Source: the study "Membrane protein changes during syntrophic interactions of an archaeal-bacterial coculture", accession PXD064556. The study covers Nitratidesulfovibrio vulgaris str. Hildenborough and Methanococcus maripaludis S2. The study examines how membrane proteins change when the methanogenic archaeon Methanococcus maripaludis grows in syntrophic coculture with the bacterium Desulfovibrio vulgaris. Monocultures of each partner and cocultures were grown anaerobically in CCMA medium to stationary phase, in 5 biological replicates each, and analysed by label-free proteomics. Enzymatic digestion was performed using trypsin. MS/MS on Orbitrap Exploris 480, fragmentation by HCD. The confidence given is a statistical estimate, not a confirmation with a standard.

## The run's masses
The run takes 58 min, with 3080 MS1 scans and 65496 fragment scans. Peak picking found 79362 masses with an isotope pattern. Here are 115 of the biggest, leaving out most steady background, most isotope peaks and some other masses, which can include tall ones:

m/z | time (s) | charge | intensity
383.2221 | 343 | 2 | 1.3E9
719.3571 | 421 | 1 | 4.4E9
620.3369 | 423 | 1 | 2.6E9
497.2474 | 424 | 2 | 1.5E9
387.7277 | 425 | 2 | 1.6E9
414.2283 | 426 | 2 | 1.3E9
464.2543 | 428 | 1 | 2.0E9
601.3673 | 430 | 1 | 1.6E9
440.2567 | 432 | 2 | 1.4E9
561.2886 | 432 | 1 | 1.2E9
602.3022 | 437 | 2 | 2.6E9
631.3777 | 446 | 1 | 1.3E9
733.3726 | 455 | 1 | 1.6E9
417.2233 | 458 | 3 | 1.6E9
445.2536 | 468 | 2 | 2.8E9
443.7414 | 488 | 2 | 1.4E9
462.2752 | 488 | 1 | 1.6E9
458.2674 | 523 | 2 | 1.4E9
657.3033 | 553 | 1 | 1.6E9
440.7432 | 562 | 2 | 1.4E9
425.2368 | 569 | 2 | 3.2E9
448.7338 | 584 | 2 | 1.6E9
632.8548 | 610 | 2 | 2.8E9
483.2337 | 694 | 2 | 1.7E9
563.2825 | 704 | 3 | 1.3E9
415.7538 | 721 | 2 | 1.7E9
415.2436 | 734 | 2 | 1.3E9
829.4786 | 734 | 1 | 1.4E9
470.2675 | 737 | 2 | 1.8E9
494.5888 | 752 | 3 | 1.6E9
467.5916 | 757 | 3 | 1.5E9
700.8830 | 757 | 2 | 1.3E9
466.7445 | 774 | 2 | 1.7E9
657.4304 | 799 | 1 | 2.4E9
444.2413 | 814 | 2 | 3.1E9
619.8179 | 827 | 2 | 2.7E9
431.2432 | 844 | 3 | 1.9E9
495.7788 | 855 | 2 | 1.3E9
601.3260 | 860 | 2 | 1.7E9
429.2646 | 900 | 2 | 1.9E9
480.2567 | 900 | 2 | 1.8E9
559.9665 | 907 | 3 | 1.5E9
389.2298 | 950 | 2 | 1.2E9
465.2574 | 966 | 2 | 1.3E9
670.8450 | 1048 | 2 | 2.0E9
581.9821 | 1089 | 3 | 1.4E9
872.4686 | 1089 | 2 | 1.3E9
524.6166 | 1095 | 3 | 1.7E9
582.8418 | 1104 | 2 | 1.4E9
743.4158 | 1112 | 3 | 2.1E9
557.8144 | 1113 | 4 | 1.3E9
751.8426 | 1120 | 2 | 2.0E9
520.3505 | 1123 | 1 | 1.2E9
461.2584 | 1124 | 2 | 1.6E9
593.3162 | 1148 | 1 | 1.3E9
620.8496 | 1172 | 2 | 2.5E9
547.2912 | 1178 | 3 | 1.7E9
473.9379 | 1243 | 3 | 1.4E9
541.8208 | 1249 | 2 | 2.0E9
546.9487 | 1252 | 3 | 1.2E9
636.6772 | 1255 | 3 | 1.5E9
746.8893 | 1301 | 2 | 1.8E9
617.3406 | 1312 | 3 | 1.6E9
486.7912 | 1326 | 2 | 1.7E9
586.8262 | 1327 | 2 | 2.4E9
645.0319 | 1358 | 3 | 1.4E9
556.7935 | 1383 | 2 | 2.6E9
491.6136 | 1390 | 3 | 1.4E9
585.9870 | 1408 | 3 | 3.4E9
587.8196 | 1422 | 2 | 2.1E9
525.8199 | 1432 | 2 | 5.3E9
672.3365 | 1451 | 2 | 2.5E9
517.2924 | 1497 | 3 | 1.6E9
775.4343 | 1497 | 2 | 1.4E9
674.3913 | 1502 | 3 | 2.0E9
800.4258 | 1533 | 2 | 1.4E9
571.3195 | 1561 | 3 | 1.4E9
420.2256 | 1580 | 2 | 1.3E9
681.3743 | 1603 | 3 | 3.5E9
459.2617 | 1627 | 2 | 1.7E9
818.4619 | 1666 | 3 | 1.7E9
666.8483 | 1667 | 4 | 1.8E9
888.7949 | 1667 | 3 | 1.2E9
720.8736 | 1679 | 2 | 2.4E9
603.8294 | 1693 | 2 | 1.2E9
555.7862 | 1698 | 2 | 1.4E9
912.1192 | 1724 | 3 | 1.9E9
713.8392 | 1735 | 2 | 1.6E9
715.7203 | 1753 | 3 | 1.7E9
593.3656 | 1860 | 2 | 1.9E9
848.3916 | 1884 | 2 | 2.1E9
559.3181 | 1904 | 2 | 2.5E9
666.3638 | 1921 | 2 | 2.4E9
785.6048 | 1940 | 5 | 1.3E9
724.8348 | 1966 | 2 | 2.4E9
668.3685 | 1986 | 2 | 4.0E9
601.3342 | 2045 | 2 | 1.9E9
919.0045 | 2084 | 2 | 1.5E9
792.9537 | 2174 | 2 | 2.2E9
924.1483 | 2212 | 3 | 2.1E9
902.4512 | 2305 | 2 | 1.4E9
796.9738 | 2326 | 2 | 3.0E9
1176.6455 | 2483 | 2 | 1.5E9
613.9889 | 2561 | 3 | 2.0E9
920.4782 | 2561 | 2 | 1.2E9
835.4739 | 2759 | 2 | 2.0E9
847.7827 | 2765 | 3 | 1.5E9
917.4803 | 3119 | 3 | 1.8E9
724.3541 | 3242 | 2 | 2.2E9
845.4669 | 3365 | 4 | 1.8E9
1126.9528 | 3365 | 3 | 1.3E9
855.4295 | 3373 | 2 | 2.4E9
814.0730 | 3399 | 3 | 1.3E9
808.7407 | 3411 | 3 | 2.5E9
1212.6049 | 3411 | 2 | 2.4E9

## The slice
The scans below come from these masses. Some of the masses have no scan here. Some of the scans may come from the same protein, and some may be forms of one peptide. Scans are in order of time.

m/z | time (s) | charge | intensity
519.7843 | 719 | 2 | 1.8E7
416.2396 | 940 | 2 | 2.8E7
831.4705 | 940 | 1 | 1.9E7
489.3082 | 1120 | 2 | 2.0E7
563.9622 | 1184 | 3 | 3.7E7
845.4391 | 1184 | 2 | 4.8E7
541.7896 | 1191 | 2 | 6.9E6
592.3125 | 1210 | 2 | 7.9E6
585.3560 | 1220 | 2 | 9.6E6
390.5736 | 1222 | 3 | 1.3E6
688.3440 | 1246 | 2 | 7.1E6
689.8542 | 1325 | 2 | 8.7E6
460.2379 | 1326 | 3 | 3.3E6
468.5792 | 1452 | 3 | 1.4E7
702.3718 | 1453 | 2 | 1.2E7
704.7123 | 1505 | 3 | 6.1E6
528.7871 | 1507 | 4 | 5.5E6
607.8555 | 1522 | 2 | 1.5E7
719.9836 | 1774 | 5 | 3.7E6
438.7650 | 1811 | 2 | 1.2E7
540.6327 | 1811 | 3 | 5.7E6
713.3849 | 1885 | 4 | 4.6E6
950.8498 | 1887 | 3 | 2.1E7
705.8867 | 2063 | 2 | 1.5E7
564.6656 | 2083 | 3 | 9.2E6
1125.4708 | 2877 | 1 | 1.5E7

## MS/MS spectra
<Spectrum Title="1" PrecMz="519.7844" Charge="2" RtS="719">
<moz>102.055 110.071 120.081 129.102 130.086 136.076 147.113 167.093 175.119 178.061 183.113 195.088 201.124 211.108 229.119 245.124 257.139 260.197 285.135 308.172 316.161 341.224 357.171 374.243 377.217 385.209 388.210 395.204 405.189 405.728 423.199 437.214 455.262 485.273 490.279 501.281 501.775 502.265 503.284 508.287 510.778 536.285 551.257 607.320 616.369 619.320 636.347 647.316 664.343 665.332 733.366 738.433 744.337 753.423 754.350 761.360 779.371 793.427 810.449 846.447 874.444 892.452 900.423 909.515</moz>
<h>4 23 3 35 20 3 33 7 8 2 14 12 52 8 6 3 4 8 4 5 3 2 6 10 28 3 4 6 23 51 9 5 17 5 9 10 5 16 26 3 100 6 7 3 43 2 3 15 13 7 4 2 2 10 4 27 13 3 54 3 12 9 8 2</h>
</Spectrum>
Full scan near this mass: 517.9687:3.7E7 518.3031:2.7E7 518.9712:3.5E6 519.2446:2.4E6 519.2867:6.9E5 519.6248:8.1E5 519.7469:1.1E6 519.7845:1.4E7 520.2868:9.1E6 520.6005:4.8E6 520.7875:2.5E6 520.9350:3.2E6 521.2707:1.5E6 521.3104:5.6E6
Rank 1: EVGHIENLK
Confidence: 99%
Protein: Aspartate carbamoyltransferase catalytic subunit (pyrB, Q6LWQ0)
Peak annotations:
ion	m/z
y1	147.113
y2	260.197
y3	374.243
y4	503.284
y5	616.369
y6	753.423
y6++	377.217
y7	810.449
y7++	405.728
y8	909.515
y8++	455.262
b2	229.119
b4	423.199
b5	536.285
b6	665.332
b7	779.371
b8	892.452
y1-H2O	129.102
y1-NH3	130.086
y4-H2O	485.273
y7-NH3	793.427
b2-H2O	211.108
b4-H2O	405.189
b6-H2O	647.316
b7-H2O	761.360
b8-H2O	874.444
a1	102.055
a2	201.124
a4	395.204
a5	508.287
p-H2O++	510.778
internal GH-CO	167.093
internal GH	195.088
internal GHI	308.172
internal GHIE	437.214
imm(H)	110.071

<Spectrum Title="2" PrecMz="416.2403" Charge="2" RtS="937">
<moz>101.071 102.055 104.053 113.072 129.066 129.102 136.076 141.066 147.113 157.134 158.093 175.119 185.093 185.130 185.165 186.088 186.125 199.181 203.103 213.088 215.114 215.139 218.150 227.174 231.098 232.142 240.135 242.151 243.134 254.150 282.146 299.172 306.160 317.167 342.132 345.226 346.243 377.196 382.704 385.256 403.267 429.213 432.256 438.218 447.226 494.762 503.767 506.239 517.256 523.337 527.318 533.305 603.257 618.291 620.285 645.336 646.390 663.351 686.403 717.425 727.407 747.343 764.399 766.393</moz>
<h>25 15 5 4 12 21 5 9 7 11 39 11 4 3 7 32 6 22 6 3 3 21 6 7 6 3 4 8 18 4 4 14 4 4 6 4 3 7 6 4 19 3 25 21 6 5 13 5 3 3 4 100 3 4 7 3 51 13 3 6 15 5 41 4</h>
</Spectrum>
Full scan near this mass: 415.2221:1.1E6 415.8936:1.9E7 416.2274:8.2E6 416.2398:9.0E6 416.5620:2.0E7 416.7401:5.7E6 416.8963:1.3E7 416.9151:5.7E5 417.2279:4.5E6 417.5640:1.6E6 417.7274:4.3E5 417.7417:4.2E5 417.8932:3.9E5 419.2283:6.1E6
Rank 1: NAITSIGR
Confidence: 99%
Protein: 5-amino-6-(D-ribitylamino)uracil--L-tyrosine 4-hydroxyphenyl transferase 2 (cofH2, Q6M160)
Peak annotations:
ion	m/z
y1	175.119
y2	232.142
y3	345.226
y4	432.256
y5	533.305
y6	646.390
y7	717.425
b2	186.088
b3	299.172
y2-NH3	215.114
b3-NH3	282.146
a2	158.093
Apparently also in the isolation window: VLKDAVNEAMR, charge 3, m/z 415.89; its peaks: y2 306.160, y3 377.196, y4 506.239, b5 527.318, y5 620.285

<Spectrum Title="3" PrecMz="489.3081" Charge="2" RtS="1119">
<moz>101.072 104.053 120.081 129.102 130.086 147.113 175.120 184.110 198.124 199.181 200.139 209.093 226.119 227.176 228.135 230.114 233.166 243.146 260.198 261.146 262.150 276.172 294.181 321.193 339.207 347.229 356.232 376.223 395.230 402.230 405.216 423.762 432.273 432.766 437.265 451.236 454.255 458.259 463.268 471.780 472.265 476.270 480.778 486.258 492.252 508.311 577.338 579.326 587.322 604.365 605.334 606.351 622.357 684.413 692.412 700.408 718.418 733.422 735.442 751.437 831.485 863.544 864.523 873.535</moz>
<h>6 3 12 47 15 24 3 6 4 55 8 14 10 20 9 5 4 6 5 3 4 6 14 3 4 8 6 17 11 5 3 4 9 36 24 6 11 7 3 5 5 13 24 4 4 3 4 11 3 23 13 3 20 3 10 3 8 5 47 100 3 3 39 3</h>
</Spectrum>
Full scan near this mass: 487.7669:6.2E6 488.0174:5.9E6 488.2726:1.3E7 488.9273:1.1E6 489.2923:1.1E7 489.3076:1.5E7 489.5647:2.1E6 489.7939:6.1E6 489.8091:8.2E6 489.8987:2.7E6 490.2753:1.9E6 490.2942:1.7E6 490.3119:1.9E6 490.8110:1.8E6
Rank 1: ILFKESIK
Confidence: 99%
Protein: 5-amino-6-(D-ribitylamino)uracil--L-tyrosine 4-hydroxyphenyl transferase 2 (cofH2, Q6M160)
Peak annotations:
ion	m/z
y1	147.113
y2	260.198
y3	347.229
y4	476.270
y5	604.365
y6	751.437
y6++	376.223
y7	864.523
y7++	432.766
b2	227.176
b6	718.418
b7	831.485
y1-H2O	129.102
y1-NH3	130.086
y4-H2O	458.259
y6-H2O	733.422
y7-H2O++	423.762
b3-H2O	356.232
b6-H2O	700.408
a2	199.181
internal FK	276.172
internal FKE	405.216
imm(F)	120.081
Apparently also in the isolation window: NKLNITFK, charge 2, m/z 489.29; its peaks: b2 243.146, y2 294.181, y3 395.230, y4 508.311, y5 622.357, y6 735.442

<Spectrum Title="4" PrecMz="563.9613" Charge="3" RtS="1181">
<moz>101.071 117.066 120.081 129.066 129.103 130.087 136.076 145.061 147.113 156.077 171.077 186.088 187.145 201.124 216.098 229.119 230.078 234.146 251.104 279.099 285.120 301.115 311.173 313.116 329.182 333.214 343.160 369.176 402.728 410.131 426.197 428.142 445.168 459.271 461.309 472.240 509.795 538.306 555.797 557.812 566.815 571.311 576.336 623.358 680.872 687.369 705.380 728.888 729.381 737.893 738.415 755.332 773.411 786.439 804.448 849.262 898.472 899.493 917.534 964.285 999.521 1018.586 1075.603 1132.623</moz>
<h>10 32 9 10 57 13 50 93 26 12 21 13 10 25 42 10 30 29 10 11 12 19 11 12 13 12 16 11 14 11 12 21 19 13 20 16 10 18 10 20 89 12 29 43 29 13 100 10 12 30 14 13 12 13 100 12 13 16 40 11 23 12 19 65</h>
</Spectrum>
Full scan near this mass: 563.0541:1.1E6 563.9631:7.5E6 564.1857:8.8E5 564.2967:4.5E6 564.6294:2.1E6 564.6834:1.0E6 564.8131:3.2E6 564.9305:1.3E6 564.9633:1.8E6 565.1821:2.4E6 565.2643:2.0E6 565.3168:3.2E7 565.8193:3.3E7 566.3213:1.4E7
Rank 1: SGANDLGGTLVEDKVSK
Confidence: 99%
Protein: 5-amino-6-(D-ribitylamino)uracil--L-tyrosine 4-hydroxyphenyl transferase 2 (cofH2, Q6M160)
Peak annotations:
ion	m/z
y1	147.113
y2	234.146
y3	333.214
y4	461.309
y5	576.336
y6	705.380
y7	804.448
y7++	402.728
y8	917.534
y8++	459.271
y9	1018.586
y9++	509.795
y10	1075.603
y10++	538.306
y11	1132.623
y11++	566.815
y12++	623.358
y13++	680.872
y14++	737.893
y15++	773.411
b2	145.061
b3	216.098
b5	445.168
y1-H2O	129.103
y1-NH3	130.087
y6-H2O	687.369
y7-H2O	786.439
y11-H2O++	557.812
y14-H2O++	728.888
y14-NH3++	729.381
b4-NH3	313.116
b5-NH3	428.142
b9-H2O	755.332
a2	117.066
internal GA-CO	101.071
internal GA	129.066
internal AN	186.088
internal DL-CO	201.124
internal DL	229.119
internal ND	230.078
internal AND	301.115
internal LGGT	329.182
internal NDL	343.160
internal VEDK	472.240

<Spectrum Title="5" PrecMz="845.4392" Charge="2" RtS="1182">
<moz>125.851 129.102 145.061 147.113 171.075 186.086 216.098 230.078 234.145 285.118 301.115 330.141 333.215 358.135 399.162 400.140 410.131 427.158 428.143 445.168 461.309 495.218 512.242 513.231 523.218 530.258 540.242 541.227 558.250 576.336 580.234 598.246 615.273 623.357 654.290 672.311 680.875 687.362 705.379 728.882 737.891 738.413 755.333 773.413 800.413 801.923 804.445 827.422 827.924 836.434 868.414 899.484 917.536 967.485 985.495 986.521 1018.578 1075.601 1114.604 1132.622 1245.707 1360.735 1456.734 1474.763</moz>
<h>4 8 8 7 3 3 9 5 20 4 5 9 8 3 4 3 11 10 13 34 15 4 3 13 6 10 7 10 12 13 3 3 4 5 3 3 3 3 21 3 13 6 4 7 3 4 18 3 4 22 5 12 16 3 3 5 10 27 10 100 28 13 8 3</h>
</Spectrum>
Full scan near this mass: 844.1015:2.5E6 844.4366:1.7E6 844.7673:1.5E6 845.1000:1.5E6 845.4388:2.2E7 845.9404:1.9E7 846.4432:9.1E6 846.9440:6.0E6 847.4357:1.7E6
Same neutral mass as scan 4, in a different charge state and at about the same time. The peaks in common include scan 4's y8, y9, y10, y11, y12++, y13++, y14++ and y15++.
Rank 1: SGANDLGGTLVEDKVSK
Confidence: 99%
Protein: 5-amino-6-(D-ribitylamino)uracil--L-tyrosine 4-hydroxyphenyl transferase 2 (cofH2, Q6M160)
Peak annotations:
ion	m/z
y1	147.113
y2	234.145
y3	333.215
y4	461.309
y5	576.336
y6	705.379
y7	804.445
y8	917.536
y9	1018.578
y10	1075.601
y11	1132.622
y12	1245.707
y12++	623.357
y13	1360.735
y13++	680.875
y14++	737.891
y15++	773.413
y16++	801.923
b2	145.061
b3	216.098
b4	330.141
b5	445.168
b6	558.250
b7	615.273
b11	985.495
b15	1456.734
y1-H2O	129.102
y6-H2O	687.362
y11-H2O	1114.604
b5-H2O	427.158
b5-NH3	428.143
b6-H2O	540.242
b6-NH3	541.227
b7-NH3	598.246
b8-H2O	654.290
b9-H2O	755.333
b10-H2O	868.414
b11-H2O	967.485
a6	530.258
p-H2O++	836.434
internal AN	186.086
internal ND	230.078
internal AND	301.115
internal GAND	358.135

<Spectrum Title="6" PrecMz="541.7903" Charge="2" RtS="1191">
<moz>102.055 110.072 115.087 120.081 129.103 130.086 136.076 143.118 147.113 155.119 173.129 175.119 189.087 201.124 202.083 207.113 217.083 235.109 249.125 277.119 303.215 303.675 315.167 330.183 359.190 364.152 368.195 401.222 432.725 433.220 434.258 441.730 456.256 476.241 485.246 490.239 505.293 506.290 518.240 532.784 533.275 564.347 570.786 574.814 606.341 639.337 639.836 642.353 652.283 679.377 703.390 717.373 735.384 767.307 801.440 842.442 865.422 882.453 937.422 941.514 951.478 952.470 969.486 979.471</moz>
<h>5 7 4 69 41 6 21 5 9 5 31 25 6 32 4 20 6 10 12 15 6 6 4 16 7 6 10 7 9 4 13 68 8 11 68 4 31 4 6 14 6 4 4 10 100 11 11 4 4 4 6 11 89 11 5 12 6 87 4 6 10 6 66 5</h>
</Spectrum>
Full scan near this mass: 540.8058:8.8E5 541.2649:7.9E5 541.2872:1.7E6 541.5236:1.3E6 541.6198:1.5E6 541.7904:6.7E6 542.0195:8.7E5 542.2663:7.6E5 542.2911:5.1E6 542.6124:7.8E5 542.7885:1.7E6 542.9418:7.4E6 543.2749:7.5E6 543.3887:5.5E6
Rank 1: LSFETAMKR
Confidence: 99%
Protein: Aspartate carbamoyltransferase catalytic subunit (pyrB, Q6LWQ0)
Peak annotations:
ion	m/z
y1	175.119
y2	303.215
y3	434.258
y4	505.293
y5	606.341
y5++	303.675
y6	735.384
y6++	368.195
y7	882.453
y7++	441.730
y8	969.486
y8++	485.246
b2	201.124
y6-H2O	717.373
y6-H2O++	359.190
y7-NH3	865.422
y7-H2O++	432.725
y7-NH3++	433.220
y8-H2O	951.478
y8-H2O++	476.241
b3-H2O	330.183
a2	173.129
p-H2O++	532.784
p-NH3++	533.275
internal SF-CO	207.113
internal SF	235.109
internal FE-CO	249.125
internal FE	277.119
internal SFE	364.152
imm(E)	102.055
imm(F)	120.081

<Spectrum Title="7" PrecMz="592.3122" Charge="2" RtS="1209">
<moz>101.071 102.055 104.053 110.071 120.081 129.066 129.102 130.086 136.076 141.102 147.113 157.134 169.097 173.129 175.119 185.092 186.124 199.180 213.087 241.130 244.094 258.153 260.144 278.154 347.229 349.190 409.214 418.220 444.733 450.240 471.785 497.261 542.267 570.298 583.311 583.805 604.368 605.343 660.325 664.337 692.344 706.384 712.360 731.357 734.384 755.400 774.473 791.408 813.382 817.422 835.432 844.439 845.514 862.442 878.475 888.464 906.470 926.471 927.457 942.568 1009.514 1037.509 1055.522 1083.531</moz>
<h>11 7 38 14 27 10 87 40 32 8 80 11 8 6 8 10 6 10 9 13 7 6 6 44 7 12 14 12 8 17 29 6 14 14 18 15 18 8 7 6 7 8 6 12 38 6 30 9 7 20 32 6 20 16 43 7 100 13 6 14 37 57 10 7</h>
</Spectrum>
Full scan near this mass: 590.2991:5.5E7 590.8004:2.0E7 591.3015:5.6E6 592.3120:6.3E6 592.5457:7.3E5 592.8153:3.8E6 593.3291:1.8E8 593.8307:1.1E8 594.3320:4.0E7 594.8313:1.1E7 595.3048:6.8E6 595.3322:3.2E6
Rank 1: TRLSFETAMK
Confidence: 99%
Protein: Aspartate carbamoyltransferase catalytic subunit (pyrB, Q6LWQ0)
Peak annotations:
ion	m/z
y1	147.113
y2	278.154
y3	349.190
y4	450.240
y7	813.382
y8	926.471
b2	258.153
b5	605.343
b6	734.384
b7	835.432
b7++	418.220
b8	906.470
b9	1037.509
y1-H2O	129.102
y1-NH3	130.086
y2-H2O	260.144
b2-NH3	241.130
b7-H2O	817.422
b7-H2O++	409.214
b8-H2O	888.464
b8-H2O++	444.733
a8	878.475
a9	1009.514
p-H2O++	583.311
imm(E)	102.055
imm(M)	104.053
imm(F)	120.081

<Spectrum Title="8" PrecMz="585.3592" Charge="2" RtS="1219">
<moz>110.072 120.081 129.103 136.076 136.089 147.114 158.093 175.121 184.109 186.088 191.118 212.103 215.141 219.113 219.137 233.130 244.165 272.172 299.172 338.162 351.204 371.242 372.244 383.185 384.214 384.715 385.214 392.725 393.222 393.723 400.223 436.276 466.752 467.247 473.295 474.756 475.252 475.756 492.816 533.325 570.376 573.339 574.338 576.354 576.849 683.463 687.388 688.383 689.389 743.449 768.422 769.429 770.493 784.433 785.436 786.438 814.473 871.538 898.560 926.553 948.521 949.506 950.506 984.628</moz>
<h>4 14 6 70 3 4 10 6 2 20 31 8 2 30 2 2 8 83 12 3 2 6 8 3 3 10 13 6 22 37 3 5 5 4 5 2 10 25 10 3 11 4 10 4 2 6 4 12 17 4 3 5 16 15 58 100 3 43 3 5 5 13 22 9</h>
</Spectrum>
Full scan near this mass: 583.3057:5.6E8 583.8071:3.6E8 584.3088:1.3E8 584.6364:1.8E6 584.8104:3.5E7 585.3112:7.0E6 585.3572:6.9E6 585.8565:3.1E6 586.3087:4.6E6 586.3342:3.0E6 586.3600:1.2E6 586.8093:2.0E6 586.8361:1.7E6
Against scan 2, this peptide measures about 338.24 Da heavier. The peaks in common include that scan's b2 and b3. Moved by the same mass: that scan's y2 to 570.376 (y5 here), y3 to 683.463 (y6 here), y4 to 770.493 (y7 here), y5 to 871.538 (y8 here), y6 to 984.628 (y9 here).
Rank 1: NAITSIGRIPK
Confidence: 99%
Protein: 5-amino-6-(D-ribitylamino)uracil--L-tyrosine 4-hydroxyphenyl transferase 2 (cofH2, Q6M160)
Peak annotations:
ion	m/z
y1	147.114
y2	244.165
y5	570.376
y6	683.463
y7	770.493
y8	871.538
y8++	436.276
y9	984.628
y9++	492.816
b2	186.088
b3	299.172
b4	400.223
b9	926.553
y1-H2O	129.103
a2	158.093
p-H2O++	576.354
p-NH3++	576.849

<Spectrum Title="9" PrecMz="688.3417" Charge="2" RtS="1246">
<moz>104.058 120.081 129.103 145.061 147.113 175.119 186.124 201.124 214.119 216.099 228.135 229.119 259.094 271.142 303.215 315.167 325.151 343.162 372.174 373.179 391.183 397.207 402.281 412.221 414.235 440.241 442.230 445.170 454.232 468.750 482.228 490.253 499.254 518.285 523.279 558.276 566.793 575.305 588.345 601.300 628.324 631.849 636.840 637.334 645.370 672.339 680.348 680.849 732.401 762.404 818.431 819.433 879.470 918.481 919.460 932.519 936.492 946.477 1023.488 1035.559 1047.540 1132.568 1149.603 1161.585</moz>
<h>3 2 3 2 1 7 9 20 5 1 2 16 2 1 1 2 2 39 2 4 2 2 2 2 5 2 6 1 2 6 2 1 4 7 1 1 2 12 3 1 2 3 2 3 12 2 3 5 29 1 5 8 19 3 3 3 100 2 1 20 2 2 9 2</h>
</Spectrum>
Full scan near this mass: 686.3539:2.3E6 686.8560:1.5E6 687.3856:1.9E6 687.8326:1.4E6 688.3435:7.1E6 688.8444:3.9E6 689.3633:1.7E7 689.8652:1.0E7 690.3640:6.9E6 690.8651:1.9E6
Against scan 4, this peptide measures about 314.19 Da lighter. Shared peaks include that scan's b2, b3, b5 and y1. Shifted by that mass: scan 4's y6 to 391.183 (y3 here), y7 to 490.253 (y4 here), y11 to 818.431 (y8 here).
Rank 1: SGANDLGGTLVEDK
Confidence: 90%
Protein: 5-amino-6-(D-ribitylamino)uracil--L-tyrosine 4-hydroxyphenyl transferase 2 (cofH2, Q6M160)
Peak annotations:
ion	m/z
y1	147.113
y3	391.183
y4	490.253
y8	818.431
b2	145.061
b3	216.099
b5	445.170
y1-H2O	129.103

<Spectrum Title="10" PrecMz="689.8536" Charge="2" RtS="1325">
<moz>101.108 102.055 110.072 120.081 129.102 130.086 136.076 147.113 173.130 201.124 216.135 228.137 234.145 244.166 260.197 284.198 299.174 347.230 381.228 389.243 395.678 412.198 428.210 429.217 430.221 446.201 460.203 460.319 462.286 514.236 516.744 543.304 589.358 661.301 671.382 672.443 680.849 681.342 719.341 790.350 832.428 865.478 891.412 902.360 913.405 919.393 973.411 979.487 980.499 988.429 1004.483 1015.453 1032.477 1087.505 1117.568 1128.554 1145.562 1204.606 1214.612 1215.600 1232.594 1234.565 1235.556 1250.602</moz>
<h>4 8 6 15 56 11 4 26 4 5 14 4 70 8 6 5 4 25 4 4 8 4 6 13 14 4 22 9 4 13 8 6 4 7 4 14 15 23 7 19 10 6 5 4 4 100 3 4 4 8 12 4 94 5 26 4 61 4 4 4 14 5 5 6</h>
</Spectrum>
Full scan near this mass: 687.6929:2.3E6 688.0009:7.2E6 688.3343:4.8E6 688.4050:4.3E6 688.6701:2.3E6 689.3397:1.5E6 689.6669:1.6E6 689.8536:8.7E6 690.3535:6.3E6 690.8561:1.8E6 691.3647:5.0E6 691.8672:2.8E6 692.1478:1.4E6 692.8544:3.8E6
Rank 1: NRQDFEEIISK
Confidence: 99%
Protein: Conserved hypothetical archaeal protein (MMP1025, Q6LYG6)
Peak annotations:
ion	m/z
y1	147.113
y2	234.145
y3	347.230
y4	460.319
y5	589.358
y8	980.499
b4	514.236
b5	661.301
b6	790.350
b6++	395.678
b7	919.393
b7++	460.203
b8	1032.477
b8++	516.744
b9	1145.562
b10	1232.594
y1-H2O	129.102
y1-NH3	130.086
y2-H2O	216.135
b7-NH3	902.360
b8-NH3	1015.453
a8	1004.483
a9	1117.568
a10	1204.606
p-H2O++	680.849
p-NH3++	681.342
internal IS-CO	173.130
internal IS	201.124
imm(K)	101.108
imm(E)	102.055
imm(F)	120.081

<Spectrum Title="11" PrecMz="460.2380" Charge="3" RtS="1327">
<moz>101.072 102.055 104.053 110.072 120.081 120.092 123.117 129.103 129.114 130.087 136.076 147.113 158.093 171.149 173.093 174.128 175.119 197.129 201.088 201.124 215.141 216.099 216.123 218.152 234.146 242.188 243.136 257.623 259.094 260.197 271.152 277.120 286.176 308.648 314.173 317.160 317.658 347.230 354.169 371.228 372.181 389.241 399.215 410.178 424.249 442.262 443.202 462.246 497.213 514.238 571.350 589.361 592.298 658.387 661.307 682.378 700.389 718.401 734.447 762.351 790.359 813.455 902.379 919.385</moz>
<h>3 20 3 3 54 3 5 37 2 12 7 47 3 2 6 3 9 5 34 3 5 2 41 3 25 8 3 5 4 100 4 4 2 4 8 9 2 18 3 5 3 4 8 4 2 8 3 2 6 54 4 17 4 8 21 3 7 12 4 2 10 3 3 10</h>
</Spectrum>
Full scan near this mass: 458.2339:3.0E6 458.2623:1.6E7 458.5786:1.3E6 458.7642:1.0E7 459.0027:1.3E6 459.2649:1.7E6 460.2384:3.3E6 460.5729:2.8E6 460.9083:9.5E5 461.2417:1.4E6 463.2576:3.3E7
The same neutral mass as scan 10, in a different charge state and at about the same time. Recurring here: that scan's b4, b5, b7, y1, y2, y3 and y5.
Rank 1: NRQDFEEIISK
Confidence: 99%
Protein: Conserved hypothetical archaeal protein (MMP1025, Q6LYG6)
Peak annotations:
ion	m/z
y1	147.113
y2	234.146
y3	347.230
y5	589.361
y6	718.401
b2	271.152
b3	399.215
b4	514.238
b4++	257.623
b5	661.307
b7	919.385
y1-H2O	129.103
y1-NH3	130.087
y5-H2O	571.350
y5-H2O++	286.176
y6-H2O	700.389
b4-NH3	497.213
internal IS	201.124
internal EI-CO	215.141
internal EI	243.136
internal EE	259.094
internal FE	277.120
internal EEI-H2O	354.169
internal EEI	372.181
imm(Q)	101.072
imm(E)	102.055
imm(F)	120.081
imm(R)	129.114

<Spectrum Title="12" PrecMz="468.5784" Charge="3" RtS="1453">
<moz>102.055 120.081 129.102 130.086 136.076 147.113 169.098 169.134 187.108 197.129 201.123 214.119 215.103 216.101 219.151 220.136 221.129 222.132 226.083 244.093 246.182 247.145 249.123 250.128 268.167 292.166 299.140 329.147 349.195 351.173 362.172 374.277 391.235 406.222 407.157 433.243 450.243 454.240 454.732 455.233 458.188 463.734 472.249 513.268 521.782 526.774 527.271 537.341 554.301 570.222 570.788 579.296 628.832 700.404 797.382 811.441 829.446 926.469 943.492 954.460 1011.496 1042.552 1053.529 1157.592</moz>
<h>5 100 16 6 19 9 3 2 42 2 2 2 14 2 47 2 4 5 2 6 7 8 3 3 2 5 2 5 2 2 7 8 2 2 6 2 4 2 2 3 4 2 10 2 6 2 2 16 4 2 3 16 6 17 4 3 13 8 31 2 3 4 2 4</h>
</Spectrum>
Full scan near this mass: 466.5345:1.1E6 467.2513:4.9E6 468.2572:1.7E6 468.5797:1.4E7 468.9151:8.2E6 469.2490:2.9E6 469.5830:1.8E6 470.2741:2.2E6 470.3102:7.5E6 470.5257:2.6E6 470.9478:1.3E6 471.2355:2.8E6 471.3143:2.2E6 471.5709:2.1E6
Rank 1: FVDVNEYYKVK
Confidence: 99%
Protein: Aspartate carbamoyltransferase catalytic subunit (pyrB, Q6LWQ0)
Peak annotations:
ion	m/z
y1	147.113
y2	246.182
y3	374.277
y4	537.341
y5	700.404
y6	829.446
y7	943.492
y7++	472.249
y8	1042.552
y8++	521.782
y9	1157.592
y9++	579.296
y10++	628.832
b2	247.145
b3	362.172
y1-H2O	129.102
y1-NH3	130.086
y6-H2O	811.441
y6-H2O++	406.222
y7-NH3	926.469
y7-NH3++	463.734
y8-NH3++	513.268
y9-NH3++	570.788
a2	219.151
internal VD-CO	187.108
internal VN	214.119
internal VD	215.103
internal NE-H2O	226.083
internal NE	244.093
internal YK	292.166
internal DVN	329.147
internal YKV	391.235
internal NEY	407.157
internal YYK	455.233
internal DVNE	458.188
internal YYKV	554.301
internal NEYY	570.222
imm(E)	102.055
imm(F)	120.081
imm(Y)	136.076

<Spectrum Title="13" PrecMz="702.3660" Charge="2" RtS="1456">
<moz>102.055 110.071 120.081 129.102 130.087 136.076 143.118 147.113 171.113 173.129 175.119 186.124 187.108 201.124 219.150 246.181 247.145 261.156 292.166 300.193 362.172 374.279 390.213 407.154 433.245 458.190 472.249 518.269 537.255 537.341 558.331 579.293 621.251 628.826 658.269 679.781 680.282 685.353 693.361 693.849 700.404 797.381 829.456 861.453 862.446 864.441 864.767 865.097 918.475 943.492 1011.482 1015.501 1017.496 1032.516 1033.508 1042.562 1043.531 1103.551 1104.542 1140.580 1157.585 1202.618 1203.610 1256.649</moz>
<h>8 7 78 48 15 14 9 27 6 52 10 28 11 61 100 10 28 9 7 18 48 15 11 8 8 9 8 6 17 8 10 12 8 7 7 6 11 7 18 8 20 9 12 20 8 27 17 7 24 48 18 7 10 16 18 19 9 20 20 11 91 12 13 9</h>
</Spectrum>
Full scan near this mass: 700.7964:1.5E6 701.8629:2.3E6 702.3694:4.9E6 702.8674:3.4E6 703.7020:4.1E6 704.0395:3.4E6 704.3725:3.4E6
The same neutral mass as scan 12, in a different charge state and at about the same time. Shared peaks include scan 12's y4, y5, y7, y7++, y8, y9, y9++ and y10++.
Rank 1: FVDVNEYYKVK
Confidence: 99%
Protein: Aspartate carbamoyltransferase catalytic subunit (pyrB, Q6LWQ0)
Peak annotations:
ion	m/z
y1	147.113
y2	246.181
y3	374.279
y4	537.341
y5	700.404
y7	943.492
y7++	472.249
y8	1042.562
y9	1157.585
y9++	579.293
y10	1256.649
y10++	628.826
b2	247.145
b3	362.172
y1-H2O	129.102
y1-NH3	130.087
a2	219.150
p-H2O++	693.361
p-NH3++	693.849
internal YK	292.166
internal NEY	407.154
internal DVNE	458.190
imm(E)	102.055
imm(F)	120.081
imm(Y)	136.076
Apparently also in the isolation window: TVVANGPAGVFENK, charge 2, m/z 701.87; its peaks: b2 201.124, y2 261.156, b3 300.193, y8 861.453, y9 918.475, y10 1032.516, y11 1103.551, y12 1202.618

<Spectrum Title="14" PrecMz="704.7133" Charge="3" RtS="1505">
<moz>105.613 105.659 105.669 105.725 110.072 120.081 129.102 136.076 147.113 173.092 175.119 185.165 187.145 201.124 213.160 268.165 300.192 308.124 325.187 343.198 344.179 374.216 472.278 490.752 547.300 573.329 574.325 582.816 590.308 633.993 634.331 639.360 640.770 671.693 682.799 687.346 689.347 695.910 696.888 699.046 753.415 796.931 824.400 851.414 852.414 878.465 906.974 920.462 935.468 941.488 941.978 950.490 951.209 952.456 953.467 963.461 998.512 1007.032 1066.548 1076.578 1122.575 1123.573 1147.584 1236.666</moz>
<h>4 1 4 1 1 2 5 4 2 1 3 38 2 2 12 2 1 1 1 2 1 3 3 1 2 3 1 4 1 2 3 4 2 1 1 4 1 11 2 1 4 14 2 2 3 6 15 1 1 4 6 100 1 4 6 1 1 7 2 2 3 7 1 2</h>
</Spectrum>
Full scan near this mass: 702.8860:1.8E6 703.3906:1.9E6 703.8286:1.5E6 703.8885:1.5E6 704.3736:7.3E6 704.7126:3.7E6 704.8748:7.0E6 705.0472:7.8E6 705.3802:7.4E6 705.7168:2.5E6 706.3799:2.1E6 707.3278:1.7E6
Rank 1: VISGYSDLIAIRHPSEGAAR
Confidence: 99%
Protein: Aspartate carbamoyltransferase catalytic subunit (pyrB, Q6LWQ0)
Peak annotations:
ion	m/z
y1	175.119
y4	374.216
y7	687.346
y7++	344.179
y8	824.400
y9++	490.752
y10++	547.300
y11++	582.816
y12++	639.360
y13++	695.910
y14++	753.415
y15++	796.931
y16++	878.465
y17++	906.974
y18++	950.490
y18+++	633.993
y19++	1007.032
y19+++	671.693
b2	213.160
b3	300.192
y11-NH3	1147.584
y18-H2O++	941.488
y18-NH3++	941.978
y19-NH3++	998.512
a2	185.165
p-NH3+++	699.046
internal IS	201.124
internal SGY	308.124
imm(H)	110.072
imm(Y)	136.076
y18+++ iso1	634.331
Apparently also in the isolation window: ATIGLTYDTPVEK, charge 2, m/z 704.37; its peaks: y1 147.113, b2 173.092, b4 343.198, y4 472.278, y5 573.329, y7 851.414, y10 1122.575

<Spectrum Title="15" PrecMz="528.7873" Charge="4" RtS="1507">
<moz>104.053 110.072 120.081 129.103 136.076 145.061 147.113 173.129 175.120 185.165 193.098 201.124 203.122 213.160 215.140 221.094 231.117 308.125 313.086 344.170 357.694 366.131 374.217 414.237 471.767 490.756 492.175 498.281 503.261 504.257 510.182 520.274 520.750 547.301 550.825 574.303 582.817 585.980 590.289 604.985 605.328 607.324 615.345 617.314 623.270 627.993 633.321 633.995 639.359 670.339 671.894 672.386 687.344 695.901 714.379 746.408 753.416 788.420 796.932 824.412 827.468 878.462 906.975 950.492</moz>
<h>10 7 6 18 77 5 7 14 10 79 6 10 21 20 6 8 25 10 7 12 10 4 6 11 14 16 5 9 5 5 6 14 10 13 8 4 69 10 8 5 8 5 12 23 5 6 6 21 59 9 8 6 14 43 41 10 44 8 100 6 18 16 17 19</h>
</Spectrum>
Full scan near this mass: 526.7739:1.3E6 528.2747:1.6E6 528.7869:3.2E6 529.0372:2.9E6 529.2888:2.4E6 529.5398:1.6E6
The same neutral mass as scan 14, at another charge and at about the same time. Recurring here: scan 14's y12++, y13++, y14++, y15++, y16++, y17++, y18++ and y18+++.
Rank 1: VISGYSDLIAIRHPSEGAAR
Confidence: 99%
Protein: Aspartate carbamoyltransferase catalytic subunit (pyrB, Q6LWQ0)
Peak annotations:
ion	m/z
y1	175.120
y4	374.217
y5	503.261
y6	590.289
y7	687.344
y8	824.412
y9++	490.756
y10++	547.301
y11++	582.817
y12++	639.359
y13++	695.901
y14++	753.416
y15++	796.932
y16++	878.462
y16+++	585.980
y17++	906.975
y17+++	604.985
y18++	950.492
y18+++	633.995
b2	213.160
b5	520.274
y11-NH3++	574.303
y15-NH3++	788.420
a2	185.165
internal SG	145.061
internal IS-CO	173.129
internal GY-CO	193.098
internal IS	201.124
internal GY	221.094
internal SGY	308.125
internal YSD	366.131
imm(H)	110.072
imm(Y)	136.076

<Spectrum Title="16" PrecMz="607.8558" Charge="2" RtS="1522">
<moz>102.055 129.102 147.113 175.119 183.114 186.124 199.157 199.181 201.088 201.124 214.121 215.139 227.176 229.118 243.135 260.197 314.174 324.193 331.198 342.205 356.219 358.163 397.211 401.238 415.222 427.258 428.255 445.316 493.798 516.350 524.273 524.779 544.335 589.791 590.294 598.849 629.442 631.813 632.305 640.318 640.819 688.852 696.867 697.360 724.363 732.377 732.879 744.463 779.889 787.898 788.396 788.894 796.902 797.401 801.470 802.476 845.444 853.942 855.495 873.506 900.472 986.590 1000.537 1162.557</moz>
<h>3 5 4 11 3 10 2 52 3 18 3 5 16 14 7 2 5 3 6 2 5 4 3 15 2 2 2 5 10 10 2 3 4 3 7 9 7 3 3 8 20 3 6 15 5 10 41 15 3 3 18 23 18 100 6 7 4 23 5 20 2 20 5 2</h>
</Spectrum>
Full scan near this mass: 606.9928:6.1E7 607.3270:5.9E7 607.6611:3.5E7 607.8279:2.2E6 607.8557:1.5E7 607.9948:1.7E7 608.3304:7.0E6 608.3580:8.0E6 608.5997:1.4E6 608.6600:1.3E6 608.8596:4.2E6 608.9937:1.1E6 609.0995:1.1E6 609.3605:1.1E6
Rank 1: EVIEDIAGKIK
Confidence: 99%
Protein: Aspartate carbamoyltransferase catalytic subunit (pyrB, Q6LWQ0)
Peak annotations:
ion	m/z
y1	147.113
y2	260.197
y4	445.316
y5	516.350
y6	629.442
y7	744.463
y8	873.506
y9	986.590
y9++	493.798
b2	229.118
b3	342.205
y1-H2O	129.102
y8-H2O	855.495
y8-H2O++	428.255
b3-H2O	324.193
a1	102.055
a2	201.124
p-H2O++	598.849
internal IED	358.163
Apparently also in the isolation window: IIEALTMMDKENVRR, charge 3, m/z 606.99; its peaks: y1 175.119, b2 227.176, b3 356.219, b4 427.258, y4 544.335, y6 801.470

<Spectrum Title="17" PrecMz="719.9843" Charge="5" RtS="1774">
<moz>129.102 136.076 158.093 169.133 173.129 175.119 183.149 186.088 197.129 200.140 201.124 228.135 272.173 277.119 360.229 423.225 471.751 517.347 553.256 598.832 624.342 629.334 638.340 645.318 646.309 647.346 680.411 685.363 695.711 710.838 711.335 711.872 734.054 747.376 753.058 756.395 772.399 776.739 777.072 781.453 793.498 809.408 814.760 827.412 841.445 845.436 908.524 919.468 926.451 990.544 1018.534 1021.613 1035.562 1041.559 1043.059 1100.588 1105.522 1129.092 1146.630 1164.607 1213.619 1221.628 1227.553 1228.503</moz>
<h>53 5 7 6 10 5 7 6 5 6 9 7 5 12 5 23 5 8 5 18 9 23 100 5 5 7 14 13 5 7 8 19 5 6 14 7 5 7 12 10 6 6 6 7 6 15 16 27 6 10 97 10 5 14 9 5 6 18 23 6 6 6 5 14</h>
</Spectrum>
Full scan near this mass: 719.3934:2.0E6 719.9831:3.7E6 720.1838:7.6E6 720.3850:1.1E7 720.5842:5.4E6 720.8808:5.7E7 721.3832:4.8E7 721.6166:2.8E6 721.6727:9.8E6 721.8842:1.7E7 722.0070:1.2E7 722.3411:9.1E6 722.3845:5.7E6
Rank 1: LSSENSKVPVINAGDGSNQHPTQTLLDLYTIKR
Confidence: 99%
Protein: Aspartate carbamoyltransferase catalytic subunit (pyrB, Q6LWQ0)
Peak annotations:
ion	m/z
y1	175.119
y4	517.347
y5	680.411
y6	793.498
y7	908.524
y8	1021.613
y13++	781.453
y18++	1043.059
y18+++	695.711
y19++	1100.588
y19+++	734.054
y20++	1129.092
y20+++	753.058
y21++	1164.607
y21+++	776.739
y22++	1221.628
y22+++	814.760
b2	201.124
b8	845.436
b8++	423.225
b9++	471.751
b10	1041.559
b15++	756.395
y1-NH3	158.093
y3-NH3++	200.140
b15-H2O++	747.376
a2	173.129
imm(Y)	136.076
y21+++ iso1	777.072
Apparently also in the isolation window: NISRVDSFVKEF, charge 2, m/z 720.88; its peaks: b2 228.135, b6 685.363, b7 772.399, b8 919.468, b9 1018.534, b10 1146.630, y10 1213.619

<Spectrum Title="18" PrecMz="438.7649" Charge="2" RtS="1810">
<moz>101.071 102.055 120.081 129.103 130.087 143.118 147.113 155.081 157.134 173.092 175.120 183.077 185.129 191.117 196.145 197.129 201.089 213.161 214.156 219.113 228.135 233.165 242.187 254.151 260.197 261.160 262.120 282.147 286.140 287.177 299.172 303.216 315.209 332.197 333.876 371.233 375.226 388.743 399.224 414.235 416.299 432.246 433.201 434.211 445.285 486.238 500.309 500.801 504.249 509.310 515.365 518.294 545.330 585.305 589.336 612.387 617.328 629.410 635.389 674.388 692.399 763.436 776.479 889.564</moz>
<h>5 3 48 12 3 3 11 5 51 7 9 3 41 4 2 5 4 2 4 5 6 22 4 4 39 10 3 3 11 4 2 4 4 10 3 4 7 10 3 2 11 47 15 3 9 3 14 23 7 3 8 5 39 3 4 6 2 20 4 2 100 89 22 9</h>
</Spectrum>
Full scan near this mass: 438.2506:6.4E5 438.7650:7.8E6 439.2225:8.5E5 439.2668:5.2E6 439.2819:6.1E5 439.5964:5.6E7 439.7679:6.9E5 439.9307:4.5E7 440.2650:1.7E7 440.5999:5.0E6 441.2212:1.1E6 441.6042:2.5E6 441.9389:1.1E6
Rank 1: IAFIGDLK
Confidence: 99%
Protein: Aspartate carbamoyltransferase catalytic subunit (pyrB, Q6LWQ0)
Peak annotations:
ion	m/z
y1	147.113
y2	260.197
y3	375.226
y4	432.246
y5	545.330
y6	692.399
y7	763.436
b2	185.129
b3	332.197
b4	445.285
b6	617.328
y1-H2O	129.103
y1-NH3	130.087
y2-H2O	242.187
y4-H2O	414.235
y6-H2O	674.388
a2	157.134
a6	589.336
internal AF-CO	191.117
internal AF	219.113
internal FI-CO	233.165
internal FI	261.160
internal IGD	286.140
internal IGDL	399.224
imm(F)	120.081
Apparently also in the isolation window: EAVQLFNVLKR, charge 3, m/z 439.60; its peaks: y1 175.120, b2 201.089, y2 303.216, y3 416.299, y4 515.365, y5 629.410, y6 776.479, y7 889.564

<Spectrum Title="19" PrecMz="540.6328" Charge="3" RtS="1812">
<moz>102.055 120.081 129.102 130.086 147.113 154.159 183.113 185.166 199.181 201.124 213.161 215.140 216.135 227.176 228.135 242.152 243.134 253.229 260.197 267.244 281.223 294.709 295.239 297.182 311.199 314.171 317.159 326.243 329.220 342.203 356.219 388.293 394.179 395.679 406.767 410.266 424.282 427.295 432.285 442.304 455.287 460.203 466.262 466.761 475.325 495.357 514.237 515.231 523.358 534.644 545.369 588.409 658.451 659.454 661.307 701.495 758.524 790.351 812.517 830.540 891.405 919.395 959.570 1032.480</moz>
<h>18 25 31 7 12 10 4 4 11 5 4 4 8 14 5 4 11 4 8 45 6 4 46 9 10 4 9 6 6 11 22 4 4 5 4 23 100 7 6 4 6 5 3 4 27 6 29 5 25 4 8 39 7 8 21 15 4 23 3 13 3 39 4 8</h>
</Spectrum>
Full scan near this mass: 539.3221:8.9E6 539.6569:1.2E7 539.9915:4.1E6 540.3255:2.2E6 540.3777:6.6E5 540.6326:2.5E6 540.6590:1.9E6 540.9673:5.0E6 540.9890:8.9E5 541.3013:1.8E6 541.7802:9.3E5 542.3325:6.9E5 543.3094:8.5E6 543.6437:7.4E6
Against scan 10, this peptide measures about 241.18 Da heavier. Shared peaks include scan 10's b4, b5, b6, b6++, b7, b7++, b8 and y1. Moved by the same mass: scan 10's y2 to 475.325 (y4 here), y3 to 588.409 (y5 here), y4 to 701.495 (y6 here), y5 to 830.540 (y7 here).
Rank 1: NRQDFEEIISKLK
Confidence: 99%
Protein: Conserved hypothetical archaeal protein (MMP1025, Q6LYG6)
Peak annotations:
ion	m/z
y1	147.113
y2	260.197
y3	388.293
y4	475.325
y5	588.409
y5++	294.709
y6	701.495
y7	830.540
b4	514.237
b5	661.307
b6	790.351
b6++	395.679
b7	919.395
b7++	460.203
b8	1032.480
y1-H2O	129.102
y1-NH3	130.086
y7-H2O++	406.767
a7	891.405
internal ISK	329.220
internal EII	356.219
internal IISK	442.304
imm(E)	102.055
imm(F)	120.081

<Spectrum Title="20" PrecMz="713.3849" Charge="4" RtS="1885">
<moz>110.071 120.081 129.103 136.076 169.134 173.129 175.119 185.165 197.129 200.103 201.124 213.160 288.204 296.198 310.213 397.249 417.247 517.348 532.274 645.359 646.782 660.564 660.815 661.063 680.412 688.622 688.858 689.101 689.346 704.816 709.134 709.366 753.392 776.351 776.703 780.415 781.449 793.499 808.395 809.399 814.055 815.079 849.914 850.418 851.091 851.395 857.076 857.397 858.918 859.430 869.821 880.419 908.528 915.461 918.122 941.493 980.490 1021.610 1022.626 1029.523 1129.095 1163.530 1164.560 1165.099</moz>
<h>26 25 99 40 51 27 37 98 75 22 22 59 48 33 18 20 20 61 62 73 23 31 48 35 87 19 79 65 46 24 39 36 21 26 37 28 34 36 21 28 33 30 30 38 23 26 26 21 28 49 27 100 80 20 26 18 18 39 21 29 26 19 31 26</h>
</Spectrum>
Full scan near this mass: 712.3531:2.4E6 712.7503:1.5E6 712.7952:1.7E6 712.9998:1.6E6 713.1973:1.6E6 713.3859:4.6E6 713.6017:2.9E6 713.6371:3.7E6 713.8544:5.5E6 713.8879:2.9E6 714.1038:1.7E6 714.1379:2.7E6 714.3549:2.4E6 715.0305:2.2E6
Relative to scan 17, the neutral mass is about 745.37 Da lighter. The peaks in common include that scan's y1, y4, y5, y6, y7, y8, y13++ and y20++.
Rank 1: VPVINAGDGSNQHPTQTLLDLYTIKR
Confidence: 90%
Protein: Aspartate carbamoyltransferase catalytic subunit (pyrB, Q6LWQ0)
Peak annotations:
ion	m/z
y1	175.119
y4	517.348
y5	680.412
y6	793.499
y6++	397.249
y7	908.528
y8	1021.610
y13++	781.449
y20++	1129.095
y25++++	688.622
b2	197.129
b3	296.198
b16++	808.395
b17++	858.918
b18++	915.461
b20++	1029.523
b17-H2O++	849.914
b17-NH3++	850.418
a2	169.134
p-NH3++++	709.134
internal PVI	310.213
imm(H)	110.071
imm(Y)	136.076

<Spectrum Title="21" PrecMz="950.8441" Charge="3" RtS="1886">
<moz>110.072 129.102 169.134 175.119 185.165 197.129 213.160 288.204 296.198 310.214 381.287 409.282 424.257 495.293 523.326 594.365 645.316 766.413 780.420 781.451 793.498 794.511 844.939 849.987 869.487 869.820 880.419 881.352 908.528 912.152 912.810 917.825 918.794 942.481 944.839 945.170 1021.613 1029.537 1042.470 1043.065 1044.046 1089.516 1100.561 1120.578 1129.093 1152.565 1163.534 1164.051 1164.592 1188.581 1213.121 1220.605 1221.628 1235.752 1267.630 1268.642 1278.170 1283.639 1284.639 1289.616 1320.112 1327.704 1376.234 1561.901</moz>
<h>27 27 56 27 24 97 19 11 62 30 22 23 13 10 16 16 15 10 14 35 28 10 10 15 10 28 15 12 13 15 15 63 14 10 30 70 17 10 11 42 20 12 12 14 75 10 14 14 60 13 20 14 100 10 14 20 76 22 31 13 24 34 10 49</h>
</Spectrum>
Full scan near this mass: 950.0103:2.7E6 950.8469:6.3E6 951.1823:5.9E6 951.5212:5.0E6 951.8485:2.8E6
The same neutral mass as scan 20, at another charge and at about the same time. Shared peaks include that scan's b2, b3, y1, y6, y7, y8, y13++ and y20++.
Rank 1: VPVINAGDGSNQHPTQTLLDLYTIKR
Confidence: 99%
Protein: Aspartate carbamoyltransferase catalytic subunit (pyrB, Q6LWQ0)
Peak annotations:
ion	m/z
y1	175.119
y6	793.498
y7	908.528
y8	1021.613
y10	1235.752
y13	1561.901
y13++	781.451
y14++	849.987
y18++	1043.065
y19++	1100.561
y20++	1129.093
y21++	1164.592
y22++	1221.628
y23++	1278.170
y24++	1327.704
y25++	1376.234
y25+++	917.825
b2	197.129
b3	296.198
b4	409.282
b5	523.326
b6	594.365
b8	766.413
b12	1152.565
b13	1289.616
b13++	645.316
y20-NH3++	1120.578
y22-NH3++	1213.121
a2	169.134
a4	381.287
p-H2O+++	944.839
p-NH3+++	945.170
internal VI-CO	185.165
internal VI	213.160
internal PVI	310.214
internal PVIN	424.257
internal PVINA	495.293
imm(H)	110.072

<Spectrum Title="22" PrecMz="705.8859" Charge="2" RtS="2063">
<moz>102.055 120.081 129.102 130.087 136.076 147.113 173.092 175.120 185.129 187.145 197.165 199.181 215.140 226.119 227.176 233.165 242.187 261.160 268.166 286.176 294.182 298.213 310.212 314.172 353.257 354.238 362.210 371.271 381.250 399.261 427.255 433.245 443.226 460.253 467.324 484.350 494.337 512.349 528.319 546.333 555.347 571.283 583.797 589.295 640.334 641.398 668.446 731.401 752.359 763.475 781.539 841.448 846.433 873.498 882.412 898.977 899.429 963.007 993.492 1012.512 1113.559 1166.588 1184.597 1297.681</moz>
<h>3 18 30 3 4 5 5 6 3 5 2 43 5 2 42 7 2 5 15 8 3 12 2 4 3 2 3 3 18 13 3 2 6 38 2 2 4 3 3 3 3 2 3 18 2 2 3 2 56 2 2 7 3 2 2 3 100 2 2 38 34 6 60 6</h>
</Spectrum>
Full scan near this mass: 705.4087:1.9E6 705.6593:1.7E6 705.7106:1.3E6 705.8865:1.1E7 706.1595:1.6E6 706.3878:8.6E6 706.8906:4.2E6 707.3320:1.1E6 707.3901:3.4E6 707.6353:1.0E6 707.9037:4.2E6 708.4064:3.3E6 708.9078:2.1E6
Rank 1: ILATLFYEPSTR
Confidence: 99%
Protein: Aspartate carbamoyltransferase catalytic subunit (pyrB, Q6LWQ0)
Peak annotations:
ion	m/z
y1	175.120
y4	460.253
y5	589.295
y6	752.359
y7	899.429
y8	1012.512
y9	1113.559
y10	1184.597
y11	1297.681
b2	227.176
b3	298.213
b4	399.261
b5	512.349
y4-NH3	443.226
y5-H2O	571.283
y10-H2O	1166.588
y10-H2O++	583.797
y11-H2O++	640.334
b4-H2O	381.250
b5-H2O	494.337
b6-H2O	641.398
a2	199.181
a5	484.350
internal AT	173.092
internal LA	185.129
internal TL-CO	187.145
internal TL	215.140
internal LF-CO	233.165
internal LF	261.160
internal LAT-H2O	268.166
internal LAT	286.176
internal TLF	362.210
internal ATLF	433.245
imm(E)	102.055
imm(F)	120.081
imm(Y)	136.076

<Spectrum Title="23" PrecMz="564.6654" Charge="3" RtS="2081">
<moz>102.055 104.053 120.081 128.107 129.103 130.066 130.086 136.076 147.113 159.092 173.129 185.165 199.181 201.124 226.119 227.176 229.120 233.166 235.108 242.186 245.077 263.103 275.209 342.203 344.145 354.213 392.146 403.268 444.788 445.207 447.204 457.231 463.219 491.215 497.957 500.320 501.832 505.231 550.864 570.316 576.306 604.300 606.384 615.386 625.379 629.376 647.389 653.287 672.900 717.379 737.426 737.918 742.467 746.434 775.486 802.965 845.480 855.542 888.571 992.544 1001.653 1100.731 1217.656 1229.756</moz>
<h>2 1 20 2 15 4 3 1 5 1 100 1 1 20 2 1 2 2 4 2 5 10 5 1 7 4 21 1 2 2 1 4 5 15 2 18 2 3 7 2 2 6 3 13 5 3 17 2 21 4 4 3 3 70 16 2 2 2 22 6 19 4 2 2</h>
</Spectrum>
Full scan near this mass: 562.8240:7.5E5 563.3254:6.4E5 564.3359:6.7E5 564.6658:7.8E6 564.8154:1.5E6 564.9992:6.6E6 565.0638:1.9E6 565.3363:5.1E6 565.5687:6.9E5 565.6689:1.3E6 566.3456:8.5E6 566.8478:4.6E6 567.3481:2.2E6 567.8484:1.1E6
Rank 1: SLFDEVILKFPQKK
Confidence: 99%
Protein: Conserved hypothetical archaeal protein (MMP1025, Q6LYG6)
Peak annotations:
ion	m/z
y1	147.113
y2	275.209
y3	403.268
y4	500.320
y5	647.389
y6	775.486
y7	888.571
y7++	444.788
y8	1001.653
y9	1100.731
y9++	550.864
y10	1229.756
y10++	615.386
y11++	672.900
y12++	746.434
y12+++	497.957
b2	201.124
b4	463.219
y1-H2O	129.103
y1-NH3	130.086
y10-H2O++	606.384
y12-H2O++	737.426
y12-NH3++	737.918
b4-H2O	445.207
a2	173.129
internal IL-CO	199.181
internal PQ	226.119
internal IL	227.176
internal EV	229.120
internal FD-CO	235.108
internal LK	242.186
internal DE	245.077
internal FD	263.103
internal EVI	342.203
internal DEV	344.145
internal PQK	354.213
internal FDE	392.146
internal DEVI	457.231
internal FDEV	491.215
internal LFDE	505.231
imm(E)	102.055
imm(F)	120.081

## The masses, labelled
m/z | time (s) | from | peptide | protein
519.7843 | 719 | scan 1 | EVGHIENLK | pyrB
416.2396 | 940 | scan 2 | NAITSIGR | cofH2
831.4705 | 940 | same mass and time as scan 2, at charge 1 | NAITSIGR | cofH2
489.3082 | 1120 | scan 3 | ILFKESIK | cofH2
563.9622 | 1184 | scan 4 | SGANDLGGTLVEDKVSK | cofH2
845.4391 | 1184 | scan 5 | SGANDLGGTLVEDKVSK | cofH2
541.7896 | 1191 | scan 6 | LSFETAMKR | pyrB
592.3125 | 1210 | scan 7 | TRLSFETAMK | pyrB
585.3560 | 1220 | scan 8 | NAITSIGRIPK | cofH2
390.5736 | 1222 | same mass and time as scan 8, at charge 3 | NAITSIGRIPK | cofH2
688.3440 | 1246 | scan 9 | SGANDLGGTLVEDK | cofH2
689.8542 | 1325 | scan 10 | NRQDFEEIISK | Conserved hypothetical archaeal protein (Q6LYG6)
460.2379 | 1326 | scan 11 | NRQDFEEIISK | Conserved hypothetical archaeal protein (Q6LYG6)
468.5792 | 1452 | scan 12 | FVDVNEYYKVK | pyrB
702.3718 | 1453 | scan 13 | FVDVNEYYKVK | pyrB
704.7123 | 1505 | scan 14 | VISGYSDLIAIRHPSEGAAR | pyrB
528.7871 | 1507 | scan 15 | VISGYSDLIAIRHPSEGAAR | pyrB
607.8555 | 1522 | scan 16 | EVIEDIAGKIK | pyrB
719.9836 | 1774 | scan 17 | LSSENSKVPVINAGDGSNQHPTQTLLDLYTIKR | pyrB
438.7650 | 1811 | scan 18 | IAFIGDLK | pyrB
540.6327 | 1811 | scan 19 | NRQDFEEIISKLK | Conserved hypothetical archaeal protein (Q6LYG6)
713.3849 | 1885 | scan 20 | VPVINAGDGSNQHPTQTLLDLYTIKR | pyrB
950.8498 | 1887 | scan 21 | VPVINAGDGSNQHPTQTLLDLYTIKR | pyrB
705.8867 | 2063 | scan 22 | ILATLFYEPSTR | pyrB
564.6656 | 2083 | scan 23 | SLFDEVILKFPQKK | Conserved hypothetical archaeal protein (Q6LYG6)
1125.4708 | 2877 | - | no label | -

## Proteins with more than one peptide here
- Scans 1, 6, 7, 12, 13, 14, 15, 16, 17, 18, 20, 21 and 22: 10 peptides of Aspartate carbamoyltransferase catalytic subunit (pyrB, Q6LWQ0). These scans cover residues 42-64, 92-161, 194-204 and 229-239 of its 302 residues.
- Scans 2, 3, 4, 5, 8 and 9: 5 peptides of 5-amino-6-(D-ribitylamino)uracil--L-tyrosine 4-hydroxyphenyl transferase 2 (cofH2, Q6M160). These scans cover residues 279-286, 306-322 and 338-348 of its 358 residues.
- Scans 10, 11, 19 and 23: 3 peptides of Conserved hypothetical archaeal protein (MMP1025, Q6LYG6). These scans cover residues 128-141 and 147-159 of its 167 residues.